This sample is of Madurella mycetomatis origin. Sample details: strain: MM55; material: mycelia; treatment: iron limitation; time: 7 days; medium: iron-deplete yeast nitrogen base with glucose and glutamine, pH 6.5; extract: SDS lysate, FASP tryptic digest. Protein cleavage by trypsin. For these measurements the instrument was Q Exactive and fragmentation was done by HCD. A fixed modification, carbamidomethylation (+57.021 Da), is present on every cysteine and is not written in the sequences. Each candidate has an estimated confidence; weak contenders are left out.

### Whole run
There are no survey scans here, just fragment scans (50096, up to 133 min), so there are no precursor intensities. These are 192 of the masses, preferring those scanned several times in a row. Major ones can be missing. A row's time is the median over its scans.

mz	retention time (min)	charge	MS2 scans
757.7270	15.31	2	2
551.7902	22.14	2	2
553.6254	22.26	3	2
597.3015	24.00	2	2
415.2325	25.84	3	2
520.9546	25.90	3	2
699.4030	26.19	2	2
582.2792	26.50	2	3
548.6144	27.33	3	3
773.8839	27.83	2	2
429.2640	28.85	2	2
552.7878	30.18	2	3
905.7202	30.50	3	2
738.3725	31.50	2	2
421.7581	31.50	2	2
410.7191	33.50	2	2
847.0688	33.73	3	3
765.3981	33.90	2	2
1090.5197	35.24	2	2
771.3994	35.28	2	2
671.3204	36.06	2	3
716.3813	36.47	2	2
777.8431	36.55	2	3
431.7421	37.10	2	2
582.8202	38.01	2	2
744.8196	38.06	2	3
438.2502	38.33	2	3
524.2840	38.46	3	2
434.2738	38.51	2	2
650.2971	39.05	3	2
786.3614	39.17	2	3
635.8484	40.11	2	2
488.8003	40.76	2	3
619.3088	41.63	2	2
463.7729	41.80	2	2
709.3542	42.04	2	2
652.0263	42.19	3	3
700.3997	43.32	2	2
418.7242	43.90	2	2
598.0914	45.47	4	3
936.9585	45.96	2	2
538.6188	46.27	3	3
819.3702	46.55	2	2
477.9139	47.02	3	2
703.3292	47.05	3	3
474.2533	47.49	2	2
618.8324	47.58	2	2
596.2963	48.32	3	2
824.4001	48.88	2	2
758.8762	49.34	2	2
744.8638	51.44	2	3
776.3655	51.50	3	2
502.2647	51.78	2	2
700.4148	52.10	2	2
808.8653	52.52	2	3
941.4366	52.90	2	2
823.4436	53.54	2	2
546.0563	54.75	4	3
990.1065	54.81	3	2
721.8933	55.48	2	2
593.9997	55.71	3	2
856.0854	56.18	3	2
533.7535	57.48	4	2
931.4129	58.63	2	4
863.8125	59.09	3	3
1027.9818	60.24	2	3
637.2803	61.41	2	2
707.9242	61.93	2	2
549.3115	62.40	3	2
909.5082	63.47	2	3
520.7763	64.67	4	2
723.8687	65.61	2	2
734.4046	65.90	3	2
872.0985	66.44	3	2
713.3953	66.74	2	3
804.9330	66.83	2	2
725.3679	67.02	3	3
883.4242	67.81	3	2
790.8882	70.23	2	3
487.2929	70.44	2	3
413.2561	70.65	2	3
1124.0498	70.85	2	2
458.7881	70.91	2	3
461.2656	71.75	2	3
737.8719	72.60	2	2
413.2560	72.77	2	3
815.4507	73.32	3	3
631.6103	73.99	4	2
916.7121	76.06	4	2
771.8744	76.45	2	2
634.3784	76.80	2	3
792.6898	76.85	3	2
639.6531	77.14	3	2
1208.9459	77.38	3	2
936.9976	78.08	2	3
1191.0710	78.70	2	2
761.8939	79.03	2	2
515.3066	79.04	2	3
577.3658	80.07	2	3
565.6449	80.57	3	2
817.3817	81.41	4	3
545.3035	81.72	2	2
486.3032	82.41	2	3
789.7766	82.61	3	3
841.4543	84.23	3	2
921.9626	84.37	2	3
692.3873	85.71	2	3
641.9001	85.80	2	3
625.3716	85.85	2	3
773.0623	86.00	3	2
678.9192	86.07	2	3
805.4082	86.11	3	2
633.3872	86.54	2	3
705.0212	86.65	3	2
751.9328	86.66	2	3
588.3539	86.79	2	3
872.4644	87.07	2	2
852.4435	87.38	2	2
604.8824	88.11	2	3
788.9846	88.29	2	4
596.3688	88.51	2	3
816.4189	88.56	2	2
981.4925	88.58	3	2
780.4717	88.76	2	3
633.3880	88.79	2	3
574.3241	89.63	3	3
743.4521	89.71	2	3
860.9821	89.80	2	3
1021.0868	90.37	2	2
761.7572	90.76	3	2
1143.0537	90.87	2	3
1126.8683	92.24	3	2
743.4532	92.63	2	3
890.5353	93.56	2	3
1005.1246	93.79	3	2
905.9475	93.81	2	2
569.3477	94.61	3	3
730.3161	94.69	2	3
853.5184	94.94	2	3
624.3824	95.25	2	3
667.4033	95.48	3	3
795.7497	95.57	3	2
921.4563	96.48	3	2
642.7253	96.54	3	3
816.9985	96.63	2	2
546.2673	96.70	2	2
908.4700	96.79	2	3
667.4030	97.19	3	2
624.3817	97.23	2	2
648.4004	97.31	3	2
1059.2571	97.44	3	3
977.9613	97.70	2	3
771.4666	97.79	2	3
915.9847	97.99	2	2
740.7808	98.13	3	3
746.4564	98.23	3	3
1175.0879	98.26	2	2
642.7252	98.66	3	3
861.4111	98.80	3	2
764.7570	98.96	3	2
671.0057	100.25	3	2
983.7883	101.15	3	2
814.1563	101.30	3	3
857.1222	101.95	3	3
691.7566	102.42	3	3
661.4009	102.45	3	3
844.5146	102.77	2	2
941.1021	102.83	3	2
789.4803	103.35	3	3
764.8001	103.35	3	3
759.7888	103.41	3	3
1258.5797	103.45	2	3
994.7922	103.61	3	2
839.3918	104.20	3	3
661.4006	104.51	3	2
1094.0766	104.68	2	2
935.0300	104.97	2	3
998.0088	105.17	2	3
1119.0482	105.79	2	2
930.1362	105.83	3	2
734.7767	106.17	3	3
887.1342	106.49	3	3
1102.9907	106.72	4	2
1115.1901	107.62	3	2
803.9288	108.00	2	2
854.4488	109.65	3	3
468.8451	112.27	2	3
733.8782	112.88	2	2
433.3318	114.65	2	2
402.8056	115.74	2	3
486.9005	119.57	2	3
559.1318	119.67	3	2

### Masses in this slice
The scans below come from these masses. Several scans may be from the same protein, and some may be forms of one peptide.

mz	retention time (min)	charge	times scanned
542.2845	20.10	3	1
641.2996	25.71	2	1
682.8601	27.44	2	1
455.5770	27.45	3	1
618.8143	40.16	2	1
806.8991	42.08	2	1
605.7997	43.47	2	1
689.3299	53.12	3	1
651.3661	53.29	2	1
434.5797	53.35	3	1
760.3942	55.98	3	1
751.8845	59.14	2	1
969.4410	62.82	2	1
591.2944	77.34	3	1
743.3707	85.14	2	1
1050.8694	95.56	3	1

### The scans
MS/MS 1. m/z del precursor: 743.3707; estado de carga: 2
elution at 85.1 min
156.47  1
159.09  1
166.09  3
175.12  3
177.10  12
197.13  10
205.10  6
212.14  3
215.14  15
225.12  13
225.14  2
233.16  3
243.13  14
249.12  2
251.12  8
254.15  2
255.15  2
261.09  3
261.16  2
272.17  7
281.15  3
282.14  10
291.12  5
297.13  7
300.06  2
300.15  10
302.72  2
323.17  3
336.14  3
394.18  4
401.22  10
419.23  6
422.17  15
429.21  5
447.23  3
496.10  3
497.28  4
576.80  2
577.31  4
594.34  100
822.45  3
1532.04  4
Shortlist:
1. [Gln->pyro-Glu]-QYFLELDPPQPR, firm
Annotation:
- 175.12: y1
- 215.14: int. LE-CO
- 225.12: int. LE-H2O
- 233.16: int. FL-CO
- 243.13: int. LE
- 255.15: y2-NH3
- 261.16: int. FL
- 272.17: y2
- 323.17: int. PPQ
- 394.18: a3
- 422.17: b3
- 497.28: y4
- 577.31: y5-NH3
- 594.34: y5
- 822.45: y7

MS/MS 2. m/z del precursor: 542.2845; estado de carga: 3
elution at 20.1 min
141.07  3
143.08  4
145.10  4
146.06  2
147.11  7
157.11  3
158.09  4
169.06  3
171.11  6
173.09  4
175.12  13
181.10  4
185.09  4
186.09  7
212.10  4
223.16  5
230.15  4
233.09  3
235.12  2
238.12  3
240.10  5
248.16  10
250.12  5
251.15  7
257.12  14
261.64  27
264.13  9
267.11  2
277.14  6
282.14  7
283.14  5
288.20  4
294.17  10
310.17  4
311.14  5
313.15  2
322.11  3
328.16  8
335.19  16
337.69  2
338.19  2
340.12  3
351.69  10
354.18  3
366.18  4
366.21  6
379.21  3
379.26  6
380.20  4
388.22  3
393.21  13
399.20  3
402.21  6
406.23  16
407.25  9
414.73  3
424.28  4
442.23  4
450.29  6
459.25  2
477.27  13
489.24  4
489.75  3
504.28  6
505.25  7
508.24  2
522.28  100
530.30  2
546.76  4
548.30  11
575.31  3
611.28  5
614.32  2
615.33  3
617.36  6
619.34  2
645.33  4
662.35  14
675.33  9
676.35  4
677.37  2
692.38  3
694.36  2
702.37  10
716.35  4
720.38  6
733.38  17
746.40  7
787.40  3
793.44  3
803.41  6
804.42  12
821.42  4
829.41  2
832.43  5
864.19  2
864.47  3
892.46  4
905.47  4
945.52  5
Shortlist:
1. RHLDPTTAANAAASTK, firm
Annotation:
- 143.08: int. AA
- 145.10: int. TA-CO
- 147.11: y1
- 158.09: int. AN-CO
- 173.09: int. TA
- 186.09: int. AN
- 223.16: int. HL-CO
- 230.15: y2-H2O
- 248.16: y2
- 251.15: int. HL
- 257.12: int. AAN
- 261.64: b4²⁺
- 277.14: b2-NH3
- 294.17: b2
- 310.17: b5²⁺
- 328.16: int. AANA
- 335.19: y3
- 351.69: b6-H2O²⁺
- 366.18: int. HLD
- 379.26: a3
- 388.22: y4-H2O
- 402.21: b7-H2O²⁺
- 406.23: y4
- 407.25: b3
- 442.23: int. PTTAA
- 459.25: y5-H2O
- 477.27: y5
- 505.25: b4-NH3
- 522.28: b4
- 530.30: y6-H2O
- 548.30: y6
- 619.34: b5
- 662.35: y7
- 692.38: a6
- 702.37: b6-H2O
- 716.35: y8-NH3
- 720.38: b6
- 733.38: y8
- 787.40: y9-NH3
- 803.41: b7-H2O
- 804.42: y9
- 821.42: b7
- 864.47: a8
- 892.46: b8
- 905.47: y10

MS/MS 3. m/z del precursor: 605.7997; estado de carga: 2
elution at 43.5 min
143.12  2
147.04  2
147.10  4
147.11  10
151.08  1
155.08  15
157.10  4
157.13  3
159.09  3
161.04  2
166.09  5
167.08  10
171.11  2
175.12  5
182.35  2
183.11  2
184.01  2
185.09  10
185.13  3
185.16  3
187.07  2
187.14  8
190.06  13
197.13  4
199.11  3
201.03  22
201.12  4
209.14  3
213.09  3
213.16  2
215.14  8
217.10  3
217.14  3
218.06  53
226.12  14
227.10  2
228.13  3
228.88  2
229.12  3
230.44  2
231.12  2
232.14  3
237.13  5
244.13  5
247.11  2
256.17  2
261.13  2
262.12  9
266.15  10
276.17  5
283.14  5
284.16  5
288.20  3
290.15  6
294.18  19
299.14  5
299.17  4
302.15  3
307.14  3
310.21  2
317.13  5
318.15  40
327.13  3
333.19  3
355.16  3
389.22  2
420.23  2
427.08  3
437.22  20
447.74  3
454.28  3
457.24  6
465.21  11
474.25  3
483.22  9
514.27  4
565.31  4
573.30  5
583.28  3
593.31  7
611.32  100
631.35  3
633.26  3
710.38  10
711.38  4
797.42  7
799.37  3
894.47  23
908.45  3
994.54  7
Shortlist:
1. GCVPSVPGYFK, firm
Annotation:
- 147.11: y1
- 190.06: a2
- 218.06: b2
- 266.15: int. VPS-H2O
- 276.17: y2-H2O
- 284.16: int. VPS
- 294.18: y2
- 317.13: b3
- 318.15: int. PGY
- 447.74: y8²⁺
- 457.24: y3
- 465.21: int. PGYF
- 514.27: y4
- 611.32: y5
- 710.38: y6
- 797.42: y7
- 894.47: y8

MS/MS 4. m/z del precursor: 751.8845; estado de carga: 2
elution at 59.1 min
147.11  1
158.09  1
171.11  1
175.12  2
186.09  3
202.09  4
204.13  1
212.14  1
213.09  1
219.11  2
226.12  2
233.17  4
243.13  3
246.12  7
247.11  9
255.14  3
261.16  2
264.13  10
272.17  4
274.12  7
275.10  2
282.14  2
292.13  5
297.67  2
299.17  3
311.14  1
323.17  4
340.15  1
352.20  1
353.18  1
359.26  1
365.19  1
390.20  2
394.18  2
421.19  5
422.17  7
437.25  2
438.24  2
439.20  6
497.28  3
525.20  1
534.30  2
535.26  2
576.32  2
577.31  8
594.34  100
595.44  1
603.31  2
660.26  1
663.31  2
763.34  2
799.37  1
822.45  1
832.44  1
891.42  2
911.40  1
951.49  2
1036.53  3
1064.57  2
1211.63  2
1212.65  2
Compared with scan 1, this peptide measures about 17.03 Da heavier. Recurring here: scan 1's y1, y2, y4, y5 and y7. Shifted by that mass: scan 1's b3 to 439.20.
Shortlist:
1. QYFLELDPPQPR, firm
Annotation:
- 158.09: y1-NH3
- 175.12: y1
- 213.09: int. DP
- 226.12: int. PQ
- 233.17: int. FL-CO
- 243.13: int. LE
- 255.14: y2-NH3
- 261.16: int. FL
- 264.13: a2
- 272.17: y2
- 274.12: b2-H2O
- 275.10: b2-NH3
- 292.13: b2
- 311.14: int. YF
- 323.17: int. PPQ
- 390.20: int. FLE
- 421.19: b3-H2O
- 422.17: b3-NH3
- 439.20: b3
- 497.28: y4
- 535.26: b4-NH3
- 577.31: y5-NH3
- 594.34: y5
- 663.31: b5-H2O
- 822.45: y7
- 891.42: b7-H2O
- 951.49: y8
- 1064.57: y9
- 1211.63: y10
- 1212.65: y10 13C

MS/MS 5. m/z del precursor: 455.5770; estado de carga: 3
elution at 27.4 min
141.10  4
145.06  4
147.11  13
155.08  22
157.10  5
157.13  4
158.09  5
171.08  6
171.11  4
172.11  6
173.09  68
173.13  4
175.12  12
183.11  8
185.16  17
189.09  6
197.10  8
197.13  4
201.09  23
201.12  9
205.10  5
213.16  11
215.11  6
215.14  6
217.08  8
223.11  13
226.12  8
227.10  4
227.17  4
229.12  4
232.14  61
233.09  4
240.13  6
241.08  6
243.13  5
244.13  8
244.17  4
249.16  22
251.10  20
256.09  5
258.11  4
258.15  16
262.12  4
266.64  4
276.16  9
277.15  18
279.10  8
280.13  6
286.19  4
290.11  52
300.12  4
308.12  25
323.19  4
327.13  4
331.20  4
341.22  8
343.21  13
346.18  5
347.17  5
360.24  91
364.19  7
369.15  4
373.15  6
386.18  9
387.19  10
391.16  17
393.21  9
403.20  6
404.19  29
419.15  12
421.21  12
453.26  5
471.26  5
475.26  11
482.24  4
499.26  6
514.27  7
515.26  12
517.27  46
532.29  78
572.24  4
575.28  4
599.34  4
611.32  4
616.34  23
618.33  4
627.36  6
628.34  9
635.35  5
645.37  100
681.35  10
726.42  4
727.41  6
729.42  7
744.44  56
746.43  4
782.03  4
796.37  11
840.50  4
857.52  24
Shortlist:
1. AEGSYLVLGDGRK, firm
Annotation:
- 145.06: int. GS
- 147.11: y1
- 171.11: int. LG
- 172.11: y3-NH3²⁺
- 173.09: a2
- 185.16: int. LV-CO
- 201.09: b2
- 213.16: int. LV
- 223.11: int. SY-CO
- 233.09: int. SY-H2O
- 249.16: int. YL-CO
- 251.10: int. SY
- 258.11: b3
- 266.64: y5²⁺
- 277.15: int. YL
- 286.19: y2-NH3
- 290.11: int. GSY-H2O
- 308.12: int. GSY
- 323.19: y6²⁺
- 327.13: b4-H2O
- 343.21: y3-NH3
- 346.18: int. SYL-H2O
- 360.24: y3
- 364.19: int. SYL
- 386.18: int. GDGR
- 421.21: int. GSYL
- 475.26: y4
- 514.27: y5-H2O
- 515.26: y5-NH3
- 532.29: y5
- 627.36: y6-H2O
- 628.34: y6-NH3
- 645.37: y6
- 726.42: y7-H2O
- 727.41: y7-NH3
- 744.44: y7
- 840.50: y8-NH3
- 857.52: y8

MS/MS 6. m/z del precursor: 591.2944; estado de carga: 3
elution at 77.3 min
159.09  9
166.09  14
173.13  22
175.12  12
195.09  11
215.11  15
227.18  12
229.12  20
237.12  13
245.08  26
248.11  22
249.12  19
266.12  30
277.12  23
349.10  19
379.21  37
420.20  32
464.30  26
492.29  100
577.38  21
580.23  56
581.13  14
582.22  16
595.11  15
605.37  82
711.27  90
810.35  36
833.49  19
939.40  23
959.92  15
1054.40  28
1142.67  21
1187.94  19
Shortlist:
1. HGALLILDEVMCGMGR, firm
Annotation:
- 175.12: y1
- 195.09: b2
- 215.11: y2-NH3
- 227.18: int. LL
- 229.12: int. LD
- 245.08: int. DE
- 248.11: b3-H2O
- 266.12: b3
- 349.10: int. MCG
- 379.21: b4
- 420.20: y4
- 464.30: a5
- 492.29: b5
- 577.38: a6
- 580.23: y5
- 605.37: b6
- 711.27: y6
- 810.35: y7
- 833.49: b8
- 939.40: y8
- 1054.40: y9

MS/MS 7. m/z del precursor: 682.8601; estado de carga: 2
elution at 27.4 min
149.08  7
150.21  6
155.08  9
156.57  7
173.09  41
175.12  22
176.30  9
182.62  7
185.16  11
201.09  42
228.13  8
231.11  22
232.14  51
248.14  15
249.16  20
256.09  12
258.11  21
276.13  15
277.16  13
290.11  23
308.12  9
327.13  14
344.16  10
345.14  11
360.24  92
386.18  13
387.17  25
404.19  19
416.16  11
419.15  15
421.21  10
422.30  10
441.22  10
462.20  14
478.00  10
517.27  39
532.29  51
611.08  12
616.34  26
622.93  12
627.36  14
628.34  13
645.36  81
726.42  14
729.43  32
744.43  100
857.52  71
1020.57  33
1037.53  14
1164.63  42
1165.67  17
The same neutral mass as scan 5, at another charge and at about the same time. The peaks in common include scan 5's b2, b3, y3, y5, y6, y7 and y8.
Shortlist:
1. AEGSYLVLGDGRK, firm
Annotation:
- 173.09: a2
- 201.09: b2
- 249.16: int. YL-CO
- 258.11: b3
- 277.16: int. YL
- 290.11: int. GSY-H2O
- 308.12: int. GSY
- 327.13: b4-H2O
- 345.14: b4
- 360.24: y3
- 386.18: int. GDGR
- 421.21: int. GSYL
- 532.29: y5
- 627.36: y6-H2O
- 628.34: y6-NH3
- 645.36: y6
- 726.42: y7-H2O
- 744.43: y7
- 857.52: y8
- 1020.57: y9
- 1164.63: y11

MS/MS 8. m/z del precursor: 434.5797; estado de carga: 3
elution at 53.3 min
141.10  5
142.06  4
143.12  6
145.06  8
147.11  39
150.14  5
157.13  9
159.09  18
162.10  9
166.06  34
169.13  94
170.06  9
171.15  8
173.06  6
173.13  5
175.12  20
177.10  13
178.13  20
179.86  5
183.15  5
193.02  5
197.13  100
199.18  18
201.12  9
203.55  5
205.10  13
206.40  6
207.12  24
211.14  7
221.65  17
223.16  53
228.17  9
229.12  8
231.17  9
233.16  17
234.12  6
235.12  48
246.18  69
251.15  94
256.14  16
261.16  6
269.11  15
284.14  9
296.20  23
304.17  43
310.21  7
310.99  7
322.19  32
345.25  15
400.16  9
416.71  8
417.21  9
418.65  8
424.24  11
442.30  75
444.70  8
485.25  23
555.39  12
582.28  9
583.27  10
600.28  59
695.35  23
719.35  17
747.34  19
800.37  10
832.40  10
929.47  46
Shortlist:
1. HLAYDFLPVVK, firm
Annotation:
- 147.11: y1
- 169.13: int. PV-CO
- 173.13: y3²⁺
- 183.15: int. LP-CO
- 197.13: int. PV
- 211.14: int. LP
- 221.65: y4²⁺
- 223.16: a2
- 228.17: y2-H2O
- 233.16: int. FL-CO
- 234.12: b4-H2O²⁺
- 246.18: y2
- 251.15: b2
- 261.16: int. FL
- 296.20: int. PVV
- 304.17: b3-H2O
- 310.21: int. LPV
- 322.19: b3
- 345.25: y3
- 442.30: y4
- 485.25: b4
- 555.39: y5
- 600.28: b5
- 719.35: a6
- 747.34: b6

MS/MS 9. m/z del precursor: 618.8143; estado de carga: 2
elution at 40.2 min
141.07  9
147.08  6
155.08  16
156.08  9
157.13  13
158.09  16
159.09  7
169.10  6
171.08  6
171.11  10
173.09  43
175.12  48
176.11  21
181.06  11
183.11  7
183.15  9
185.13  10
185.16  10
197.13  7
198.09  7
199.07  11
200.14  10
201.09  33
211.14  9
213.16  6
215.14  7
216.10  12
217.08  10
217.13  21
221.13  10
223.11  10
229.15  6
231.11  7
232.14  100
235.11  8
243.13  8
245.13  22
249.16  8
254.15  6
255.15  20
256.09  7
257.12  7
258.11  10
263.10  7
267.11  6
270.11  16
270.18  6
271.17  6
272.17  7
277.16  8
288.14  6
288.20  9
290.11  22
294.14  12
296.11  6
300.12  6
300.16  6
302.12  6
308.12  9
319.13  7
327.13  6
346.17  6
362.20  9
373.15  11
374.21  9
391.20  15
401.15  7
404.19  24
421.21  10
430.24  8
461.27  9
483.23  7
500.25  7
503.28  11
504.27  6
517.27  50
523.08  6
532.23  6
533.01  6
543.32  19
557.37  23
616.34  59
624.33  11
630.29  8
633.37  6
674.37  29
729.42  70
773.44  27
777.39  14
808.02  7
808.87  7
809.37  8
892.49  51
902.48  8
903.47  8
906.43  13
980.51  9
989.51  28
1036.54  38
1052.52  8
Relative to scan 7, this peptide measures about 128.09 Da lighter. Shared peaks include that scan's b2 and b3. Shifted by that mass: that scan's y3 to 232.14 (y2 here), y5 to 404.19 (y4 here), y6 to 517.27 (y5 here), y7 to 616.34 (y6 here), y8 to 729.42 (y7 here).
Shortlist:
1. AEGSYLVLGDGR, firm
Annotation:
- 158.09: y1-NH3
- 173.09: a2
- 175.12: y1
- 201.09: b2
- 232.14: y2
- 258.11: b3
- 270.18: int. VLG
- 290.11: int. GSY-H2O
- 308.12: int. GSY
- 327.13: b4-H2O
- 404.19: y4
- 421.21: int. GSYL
- 500.25: y5-NH3
- 517.27: y5
- 616.34: y6
- 729.42: y7
- 892.49: y8
- 1036.54: y10

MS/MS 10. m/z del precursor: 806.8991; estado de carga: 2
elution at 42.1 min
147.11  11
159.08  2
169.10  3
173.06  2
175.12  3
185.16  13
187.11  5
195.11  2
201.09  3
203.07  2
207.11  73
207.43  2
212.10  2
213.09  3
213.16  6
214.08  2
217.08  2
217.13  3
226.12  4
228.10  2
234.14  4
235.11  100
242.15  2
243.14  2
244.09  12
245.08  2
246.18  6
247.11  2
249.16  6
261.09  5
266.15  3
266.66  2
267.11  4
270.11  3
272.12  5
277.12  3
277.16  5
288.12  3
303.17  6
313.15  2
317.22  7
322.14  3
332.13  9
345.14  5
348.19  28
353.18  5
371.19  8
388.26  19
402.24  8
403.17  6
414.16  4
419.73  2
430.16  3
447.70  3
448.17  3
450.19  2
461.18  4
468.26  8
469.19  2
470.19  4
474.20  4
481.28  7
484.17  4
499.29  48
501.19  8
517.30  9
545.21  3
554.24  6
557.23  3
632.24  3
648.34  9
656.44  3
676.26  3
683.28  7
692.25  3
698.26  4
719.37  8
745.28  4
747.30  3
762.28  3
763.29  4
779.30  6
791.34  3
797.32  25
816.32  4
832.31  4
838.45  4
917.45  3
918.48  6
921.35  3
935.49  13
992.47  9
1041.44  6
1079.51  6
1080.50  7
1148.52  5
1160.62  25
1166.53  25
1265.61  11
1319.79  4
Shortlist:
1. AYIVSSGSEAMEAAVK, firm
Annotation:
- 147.11: y1
- 169.10: int. VS-H2O
- 185.16: int. IV-CO
- 187.11: int. VS
- 201.09: int. EA
- 207.11: a2
- 213.16: int. IV
- 217.08: int. SE
- 235.11: b2
- 242.15: int. AAV
- 246.18: y2
- 249.16: int. YI-CO
- 261.09: int. ME
- 270.11: int. SEA-H2O
- 272.12: int. EAA
- 277.16: int. YI
- 288.12: int. SEA
- 317.22: y3
- 332.13: int. EAM
- 345.14: int. GSEA
- 348.19: b3
- 371.19: int. EAAV
- 388.26: y4
- 403.17: int. AMEA
- 499.29: y5-H2O
- 517.30: y5
- 648.34: y6
- 719.37: y7
- 992.47: y10
- 1079.51: y11
- 1148.52: y12-H2O
- 1166.53: y12
- 1265.61: y13

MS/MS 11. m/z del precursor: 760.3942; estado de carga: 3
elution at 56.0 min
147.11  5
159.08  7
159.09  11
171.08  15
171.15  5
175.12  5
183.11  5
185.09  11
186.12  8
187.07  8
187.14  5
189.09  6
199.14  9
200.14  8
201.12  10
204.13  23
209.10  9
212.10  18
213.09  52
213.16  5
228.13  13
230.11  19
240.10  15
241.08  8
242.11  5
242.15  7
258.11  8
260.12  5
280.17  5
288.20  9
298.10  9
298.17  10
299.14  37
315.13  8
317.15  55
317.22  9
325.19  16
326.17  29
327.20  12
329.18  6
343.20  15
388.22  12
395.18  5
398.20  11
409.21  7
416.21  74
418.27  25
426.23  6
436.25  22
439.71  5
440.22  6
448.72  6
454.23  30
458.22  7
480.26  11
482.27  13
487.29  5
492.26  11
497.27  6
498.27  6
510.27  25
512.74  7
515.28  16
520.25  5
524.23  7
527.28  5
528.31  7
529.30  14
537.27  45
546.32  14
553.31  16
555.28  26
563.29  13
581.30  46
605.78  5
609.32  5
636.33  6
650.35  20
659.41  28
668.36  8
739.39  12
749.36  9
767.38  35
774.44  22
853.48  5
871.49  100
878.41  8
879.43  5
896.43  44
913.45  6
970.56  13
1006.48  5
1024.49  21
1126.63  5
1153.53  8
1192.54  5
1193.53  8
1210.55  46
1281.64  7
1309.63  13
Shortlist:
1. TGTLHAWEQEGVVPDIQTIGK, firm
Annotation:
- 147.11: y1
- 159.08: b2
- 159.09: W immonium
- 171.15: int. VV-CO
- 185.09: int. PD-CO
- 186.12: y2-H2O
- 187.07: int. EG
- 199.14: int. VV
- 201.12: y4-NH3²⁺
- 204.13: y2
- 209.10: int. HA
- 212.10: int. QT-H2O
- 213.09: int. PD
- 230.11: int. QT
- 240.10: int. EQ-H2O
- 242.11: b3-H2O
- 242.15: int. IQ
- 258.11: int. EQ
- 260.12: b3
- 315.13: int. QEG
- 317.22: y3
- 325.19: int. IQT-H2O
- 326.17: int. PDI
- 343.20: int. IQT
- 395.18: int. HAW
- 418.27: y4
- 436.25: y8²⁺
- 439.71: b8-H2O²⁺
- 440.22: b8-H2O²⁺ 13C
- 448.72: b8²⁺
- 454.23: int. PDIQ
- 458.22: int. DIQT
- 482.27: a5
- 492.26: b5-H2O
- 510.27: b5
- 512.74: b9²⁺
- 524.23: int. HAWE
- 528.31: y5-H2O
- 529.30: y5-NH3
- 546.32: y5
- 553.31: a6
- 555.28: int. PDIQT
- 563.29: b6-H2O
- 581.30: b6
- 605.78: b11²⁺
- 659.41: y6
- 739.39: a7
- 767.38: b7
- 774.44: y7
- 853.48: y8-H2O
- 871.49: y8
- 878.41: b8-H2O
- 896.43: b8
- 970.56: y9
- 1006.48: b9-H2O
- 1024.49: b9
- 1153.53: b10
- 1192.54: b11-H2O
- 1193.53: b11-NH3
- 1210.55: b11
- 1309.63: b12

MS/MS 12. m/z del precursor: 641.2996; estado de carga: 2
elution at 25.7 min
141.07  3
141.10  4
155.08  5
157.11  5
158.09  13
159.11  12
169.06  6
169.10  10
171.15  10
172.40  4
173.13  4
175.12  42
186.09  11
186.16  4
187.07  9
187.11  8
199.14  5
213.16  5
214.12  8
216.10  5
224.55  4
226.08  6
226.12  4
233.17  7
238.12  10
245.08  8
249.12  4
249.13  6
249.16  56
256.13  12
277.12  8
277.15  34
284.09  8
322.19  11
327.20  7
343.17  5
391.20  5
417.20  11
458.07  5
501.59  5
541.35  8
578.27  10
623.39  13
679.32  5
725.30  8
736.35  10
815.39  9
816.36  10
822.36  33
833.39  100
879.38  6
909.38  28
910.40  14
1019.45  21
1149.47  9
Shortlist:
1. VSSVSPCNEFR, firm
Annotation:
- 157.11: y1-H2O
- 158.09: y1-NH3
- 159.11: a2
- 169.10: b2-H2O
- 175.12: y1
- 187.11: b2
- 256.13: b3-H2O
- 322.19: y2
- 725.30: y5
- 822.36: y6
- 909.38: y7

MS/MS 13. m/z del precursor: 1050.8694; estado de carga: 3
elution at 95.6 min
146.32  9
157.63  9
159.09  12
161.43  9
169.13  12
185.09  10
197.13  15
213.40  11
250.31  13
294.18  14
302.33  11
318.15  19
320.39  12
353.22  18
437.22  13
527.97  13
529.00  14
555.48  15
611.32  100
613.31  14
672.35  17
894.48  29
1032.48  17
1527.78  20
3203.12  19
Shortlist:
1. AVGPETVCAFVAEPVVGAALGCVPSVPGYFK at M+2, tentative
Annotation:
- 169.13: int. PV-CO
- 185.09: int. PS
- 197.13: int. PV
- 294.18: y2
- 318.15: int. PGY
- 353.22: int. PVVG
- 611.32: y5
- 894.48: y8
- 1032.48: b10
- 1527.78: b15

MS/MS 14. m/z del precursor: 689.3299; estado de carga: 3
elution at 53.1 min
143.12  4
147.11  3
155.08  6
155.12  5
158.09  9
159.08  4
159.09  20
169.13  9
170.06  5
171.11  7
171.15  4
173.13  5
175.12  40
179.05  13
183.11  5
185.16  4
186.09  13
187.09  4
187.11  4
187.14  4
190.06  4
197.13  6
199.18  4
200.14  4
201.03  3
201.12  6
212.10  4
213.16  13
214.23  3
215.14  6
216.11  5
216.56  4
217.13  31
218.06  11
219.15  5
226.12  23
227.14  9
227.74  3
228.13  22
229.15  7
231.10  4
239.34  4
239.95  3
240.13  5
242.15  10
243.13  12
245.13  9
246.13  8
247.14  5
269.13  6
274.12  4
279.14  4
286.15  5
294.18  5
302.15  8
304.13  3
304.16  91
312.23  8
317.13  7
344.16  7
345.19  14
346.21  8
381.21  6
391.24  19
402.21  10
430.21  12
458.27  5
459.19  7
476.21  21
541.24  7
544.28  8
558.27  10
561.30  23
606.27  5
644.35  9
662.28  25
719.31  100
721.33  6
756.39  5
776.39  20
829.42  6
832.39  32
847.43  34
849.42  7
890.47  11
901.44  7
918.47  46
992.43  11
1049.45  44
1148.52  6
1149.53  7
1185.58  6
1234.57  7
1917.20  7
Shortlist:
1. KLFDASGGAAVGCIGWGDER, firm
Annotation:
- 143.12: int. AV-CO
- 158.09: y1-NH3
- 159.08: int. AS
- 159.09: W immonium
- 171.11: int. AV
- 175.12: y1
- 186.09: int. GGA
- 190.06: int. GC-CO
- 218.06: int. GC
- 228.13: int. AVG
- 242.15: int. AAV
- 246.13: int. CI-CO
- 274.12: int. CI
- 286.15: y2-H2O
- 304.16: y2
- 317.13: int. VGC
- 430.21: int. VGCI
- 459.19: y4-NH3
- 476.21: y4
- 719.31: y6
- 776.39: b8
- 829.42: b9-H2O
- 832.39: y7
- 847.43: b9
- 890.47: a10
- 901.44: b10-NH3
- 918.47: b10
- 992.43: y8
- 1049.45: y9
- 1148.52: y10
- 1149.53: y10 13C

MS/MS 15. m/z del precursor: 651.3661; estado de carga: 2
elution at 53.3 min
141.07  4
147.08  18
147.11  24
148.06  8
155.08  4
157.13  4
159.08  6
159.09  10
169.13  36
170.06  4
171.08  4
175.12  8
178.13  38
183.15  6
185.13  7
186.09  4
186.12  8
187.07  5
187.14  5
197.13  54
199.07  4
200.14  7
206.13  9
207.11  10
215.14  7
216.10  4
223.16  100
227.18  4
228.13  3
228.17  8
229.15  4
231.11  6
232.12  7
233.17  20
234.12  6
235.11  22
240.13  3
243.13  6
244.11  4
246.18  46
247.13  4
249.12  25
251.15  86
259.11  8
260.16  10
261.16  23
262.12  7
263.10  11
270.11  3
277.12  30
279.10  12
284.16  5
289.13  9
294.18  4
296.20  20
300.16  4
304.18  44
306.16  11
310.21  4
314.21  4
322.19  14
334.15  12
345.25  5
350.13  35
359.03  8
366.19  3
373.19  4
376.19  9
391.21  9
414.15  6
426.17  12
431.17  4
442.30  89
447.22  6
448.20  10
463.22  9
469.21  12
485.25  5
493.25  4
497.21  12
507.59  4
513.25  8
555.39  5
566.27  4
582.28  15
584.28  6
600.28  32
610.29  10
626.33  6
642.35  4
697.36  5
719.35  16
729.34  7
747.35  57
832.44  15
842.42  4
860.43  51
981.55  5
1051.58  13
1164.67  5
Same neutral mass as scan 8, in a different charge state and at about the same time. Shared peaks include that scan's b4, b5, b6, y1, y2, y3, y4 and y5.
Shortlist:
1. HLAYDFLPVVK, firm
Annotation:
- 147.11: y1
- 157.13: int. LA-CO
- 169.13: int. PV-CO
- 185.13: int. LA
- 197.13: int. PV
- 207.11: int. AY-CO
- 223.16: a2
- 228.17: y2-H2O
- 229.15: y2-NH3
- 233.17: int. FL-CO
- 235.11: int. AY
- 246.18: y2
- 251.15: b2
- 261.16: int. FL
- 263.10: int. DF
- 279.10: int. YD
- 296.20: int. PVV
- 304.18: b3-H2O
- 310.21: int. LPV
- 322.19: b3
- 345.25: y3
- 350.13: int. AYD
- 376.19: int. DFL
- 426.17: int. YDF
- 442.30: y4
- 463.22: int. LAYD
- 485.25: b4
- 497.21: int. AYDF
- 555.39: y5
- 600.28: b5
- 719.35: a6
- 747.35: b6
- 832.44: a7
- 842.42: b7-H2O
- 860.43: b7
- 1051.58: y9
- 1164.67: y10

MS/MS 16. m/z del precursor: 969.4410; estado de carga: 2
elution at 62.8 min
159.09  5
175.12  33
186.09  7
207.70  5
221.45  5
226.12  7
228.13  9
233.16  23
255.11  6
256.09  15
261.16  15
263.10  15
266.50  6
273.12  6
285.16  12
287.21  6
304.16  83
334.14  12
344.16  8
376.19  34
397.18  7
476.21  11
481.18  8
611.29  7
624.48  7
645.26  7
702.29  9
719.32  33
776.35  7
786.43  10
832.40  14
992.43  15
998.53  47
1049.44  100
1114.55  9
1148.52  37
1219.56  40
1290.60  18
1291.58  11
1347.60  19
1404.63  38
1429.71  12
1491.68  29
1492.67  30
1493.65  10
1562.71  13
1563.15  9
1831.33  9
Compared with scan 14, this peptide measures about 128.10 Da lighter. Shared peaks include that scan's y1, y2, y4, y6, y7, y8, y9 and y10.
Shortlist:
1. LFDASGGAAVGCIGWGDER, firm
Annotation:
- 159.09: W immonium
- 175.12: y1
- 186.09: int. GGA
- 228.13: int. AVG
- 233.16: a2
- 261.16: b2
- 263.10: int. FD
- 273.12: int. ASGG
- 304.16: y2
- 334.14: int. FDA
- 376.19: b3
- 476.21: y4
- 645.26: y5-NH3
- 702.29: y6-NH3
- 719.32: y6
- 832.40: y7
- 992.43: y8
- 1049.44: y9
- 1148.52: y10
- 1219.56: b13
- 1290.60: y12
- 1347.60: y13
- 1404.63: y14
- 1491.68: y15
- 1562.71: y16

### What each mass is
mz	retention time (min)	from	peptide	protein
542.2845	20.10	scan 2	RHLDPTTAANAAASTK	Aminotransferase YodT (A0A150ASM3)
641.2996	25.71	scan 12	VSSVSPCNEFR	Aminotransferase YodT (A0A150ASM3)
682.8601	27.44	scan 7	AEGSYLVLGDGRK	Aminotransferase YodT (A0A150ASM3)
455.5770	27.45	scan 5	AEGSYLVLGDGRK	Aminotransferase YodT (A0A150ASM3)
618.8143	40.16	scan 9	AEGSYLVLGDGR	Aminotransferase YodT (A0A150ASM3)
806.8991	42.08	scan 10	AYIVSSGSEAMEAAVK	Aminotransferase YodT (A0A150ASM3)
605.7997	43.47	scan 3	GCVPSVPGYFK	Aminotransferase YodT (A0A150ASM3)
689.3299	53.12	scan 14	KLFDASGGAAVGCIGWGDER	Aminotransferase YodT (A0A150ASM3)
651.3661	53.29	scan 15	HLAYDFLPVVK	Aminotransferase YodT (A0A150ASM3)
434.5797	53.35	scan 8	HLAYDFLPVVK	Aminotransferase YodT (A0A150ASM3)
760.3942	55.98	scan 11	TGTLHAWEQEGVVPDIQTIGK	Aminotransferase YodT (A0A150ASM3)
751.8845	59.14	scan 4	QYFLELDPPQPR	Aminotransferase YodT (A0A150ASM3)
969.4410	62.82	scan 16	LFDASGGAAVGCIGWGDER	Aminotransferase YodT (A0A150ASM3)
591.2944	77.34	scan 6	HGALLILDEVMCGMGR	Aminotransferase YodT (A0A150ASM3)
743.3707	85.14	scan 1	[Gln->pyro-Glu]-QYFLELDPPQPR	Aminotransferase YodT (A0A150ASM3)
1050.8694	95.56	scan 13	AVGPETVCAFVAEPVVGAALGCVPSVPGYFK at M+2 (uncertain)	Aminotransferase YodT (A0A150ASM3), if the peptide is right

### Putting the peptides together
- Scans 1, 2, 3, 4, 5, 6, 7, 8, 9, 10, 11, 12, 14, 15 and 16: 12 peptides of Aminotransferase YodT (MMYC01_200099, A0A150ASM3). These scans cover residues 4-19, 30-72, 115-130, 134-145, 184-194, 239-249 and 258-294 of its 472 residues. Scan 13 may belong here too.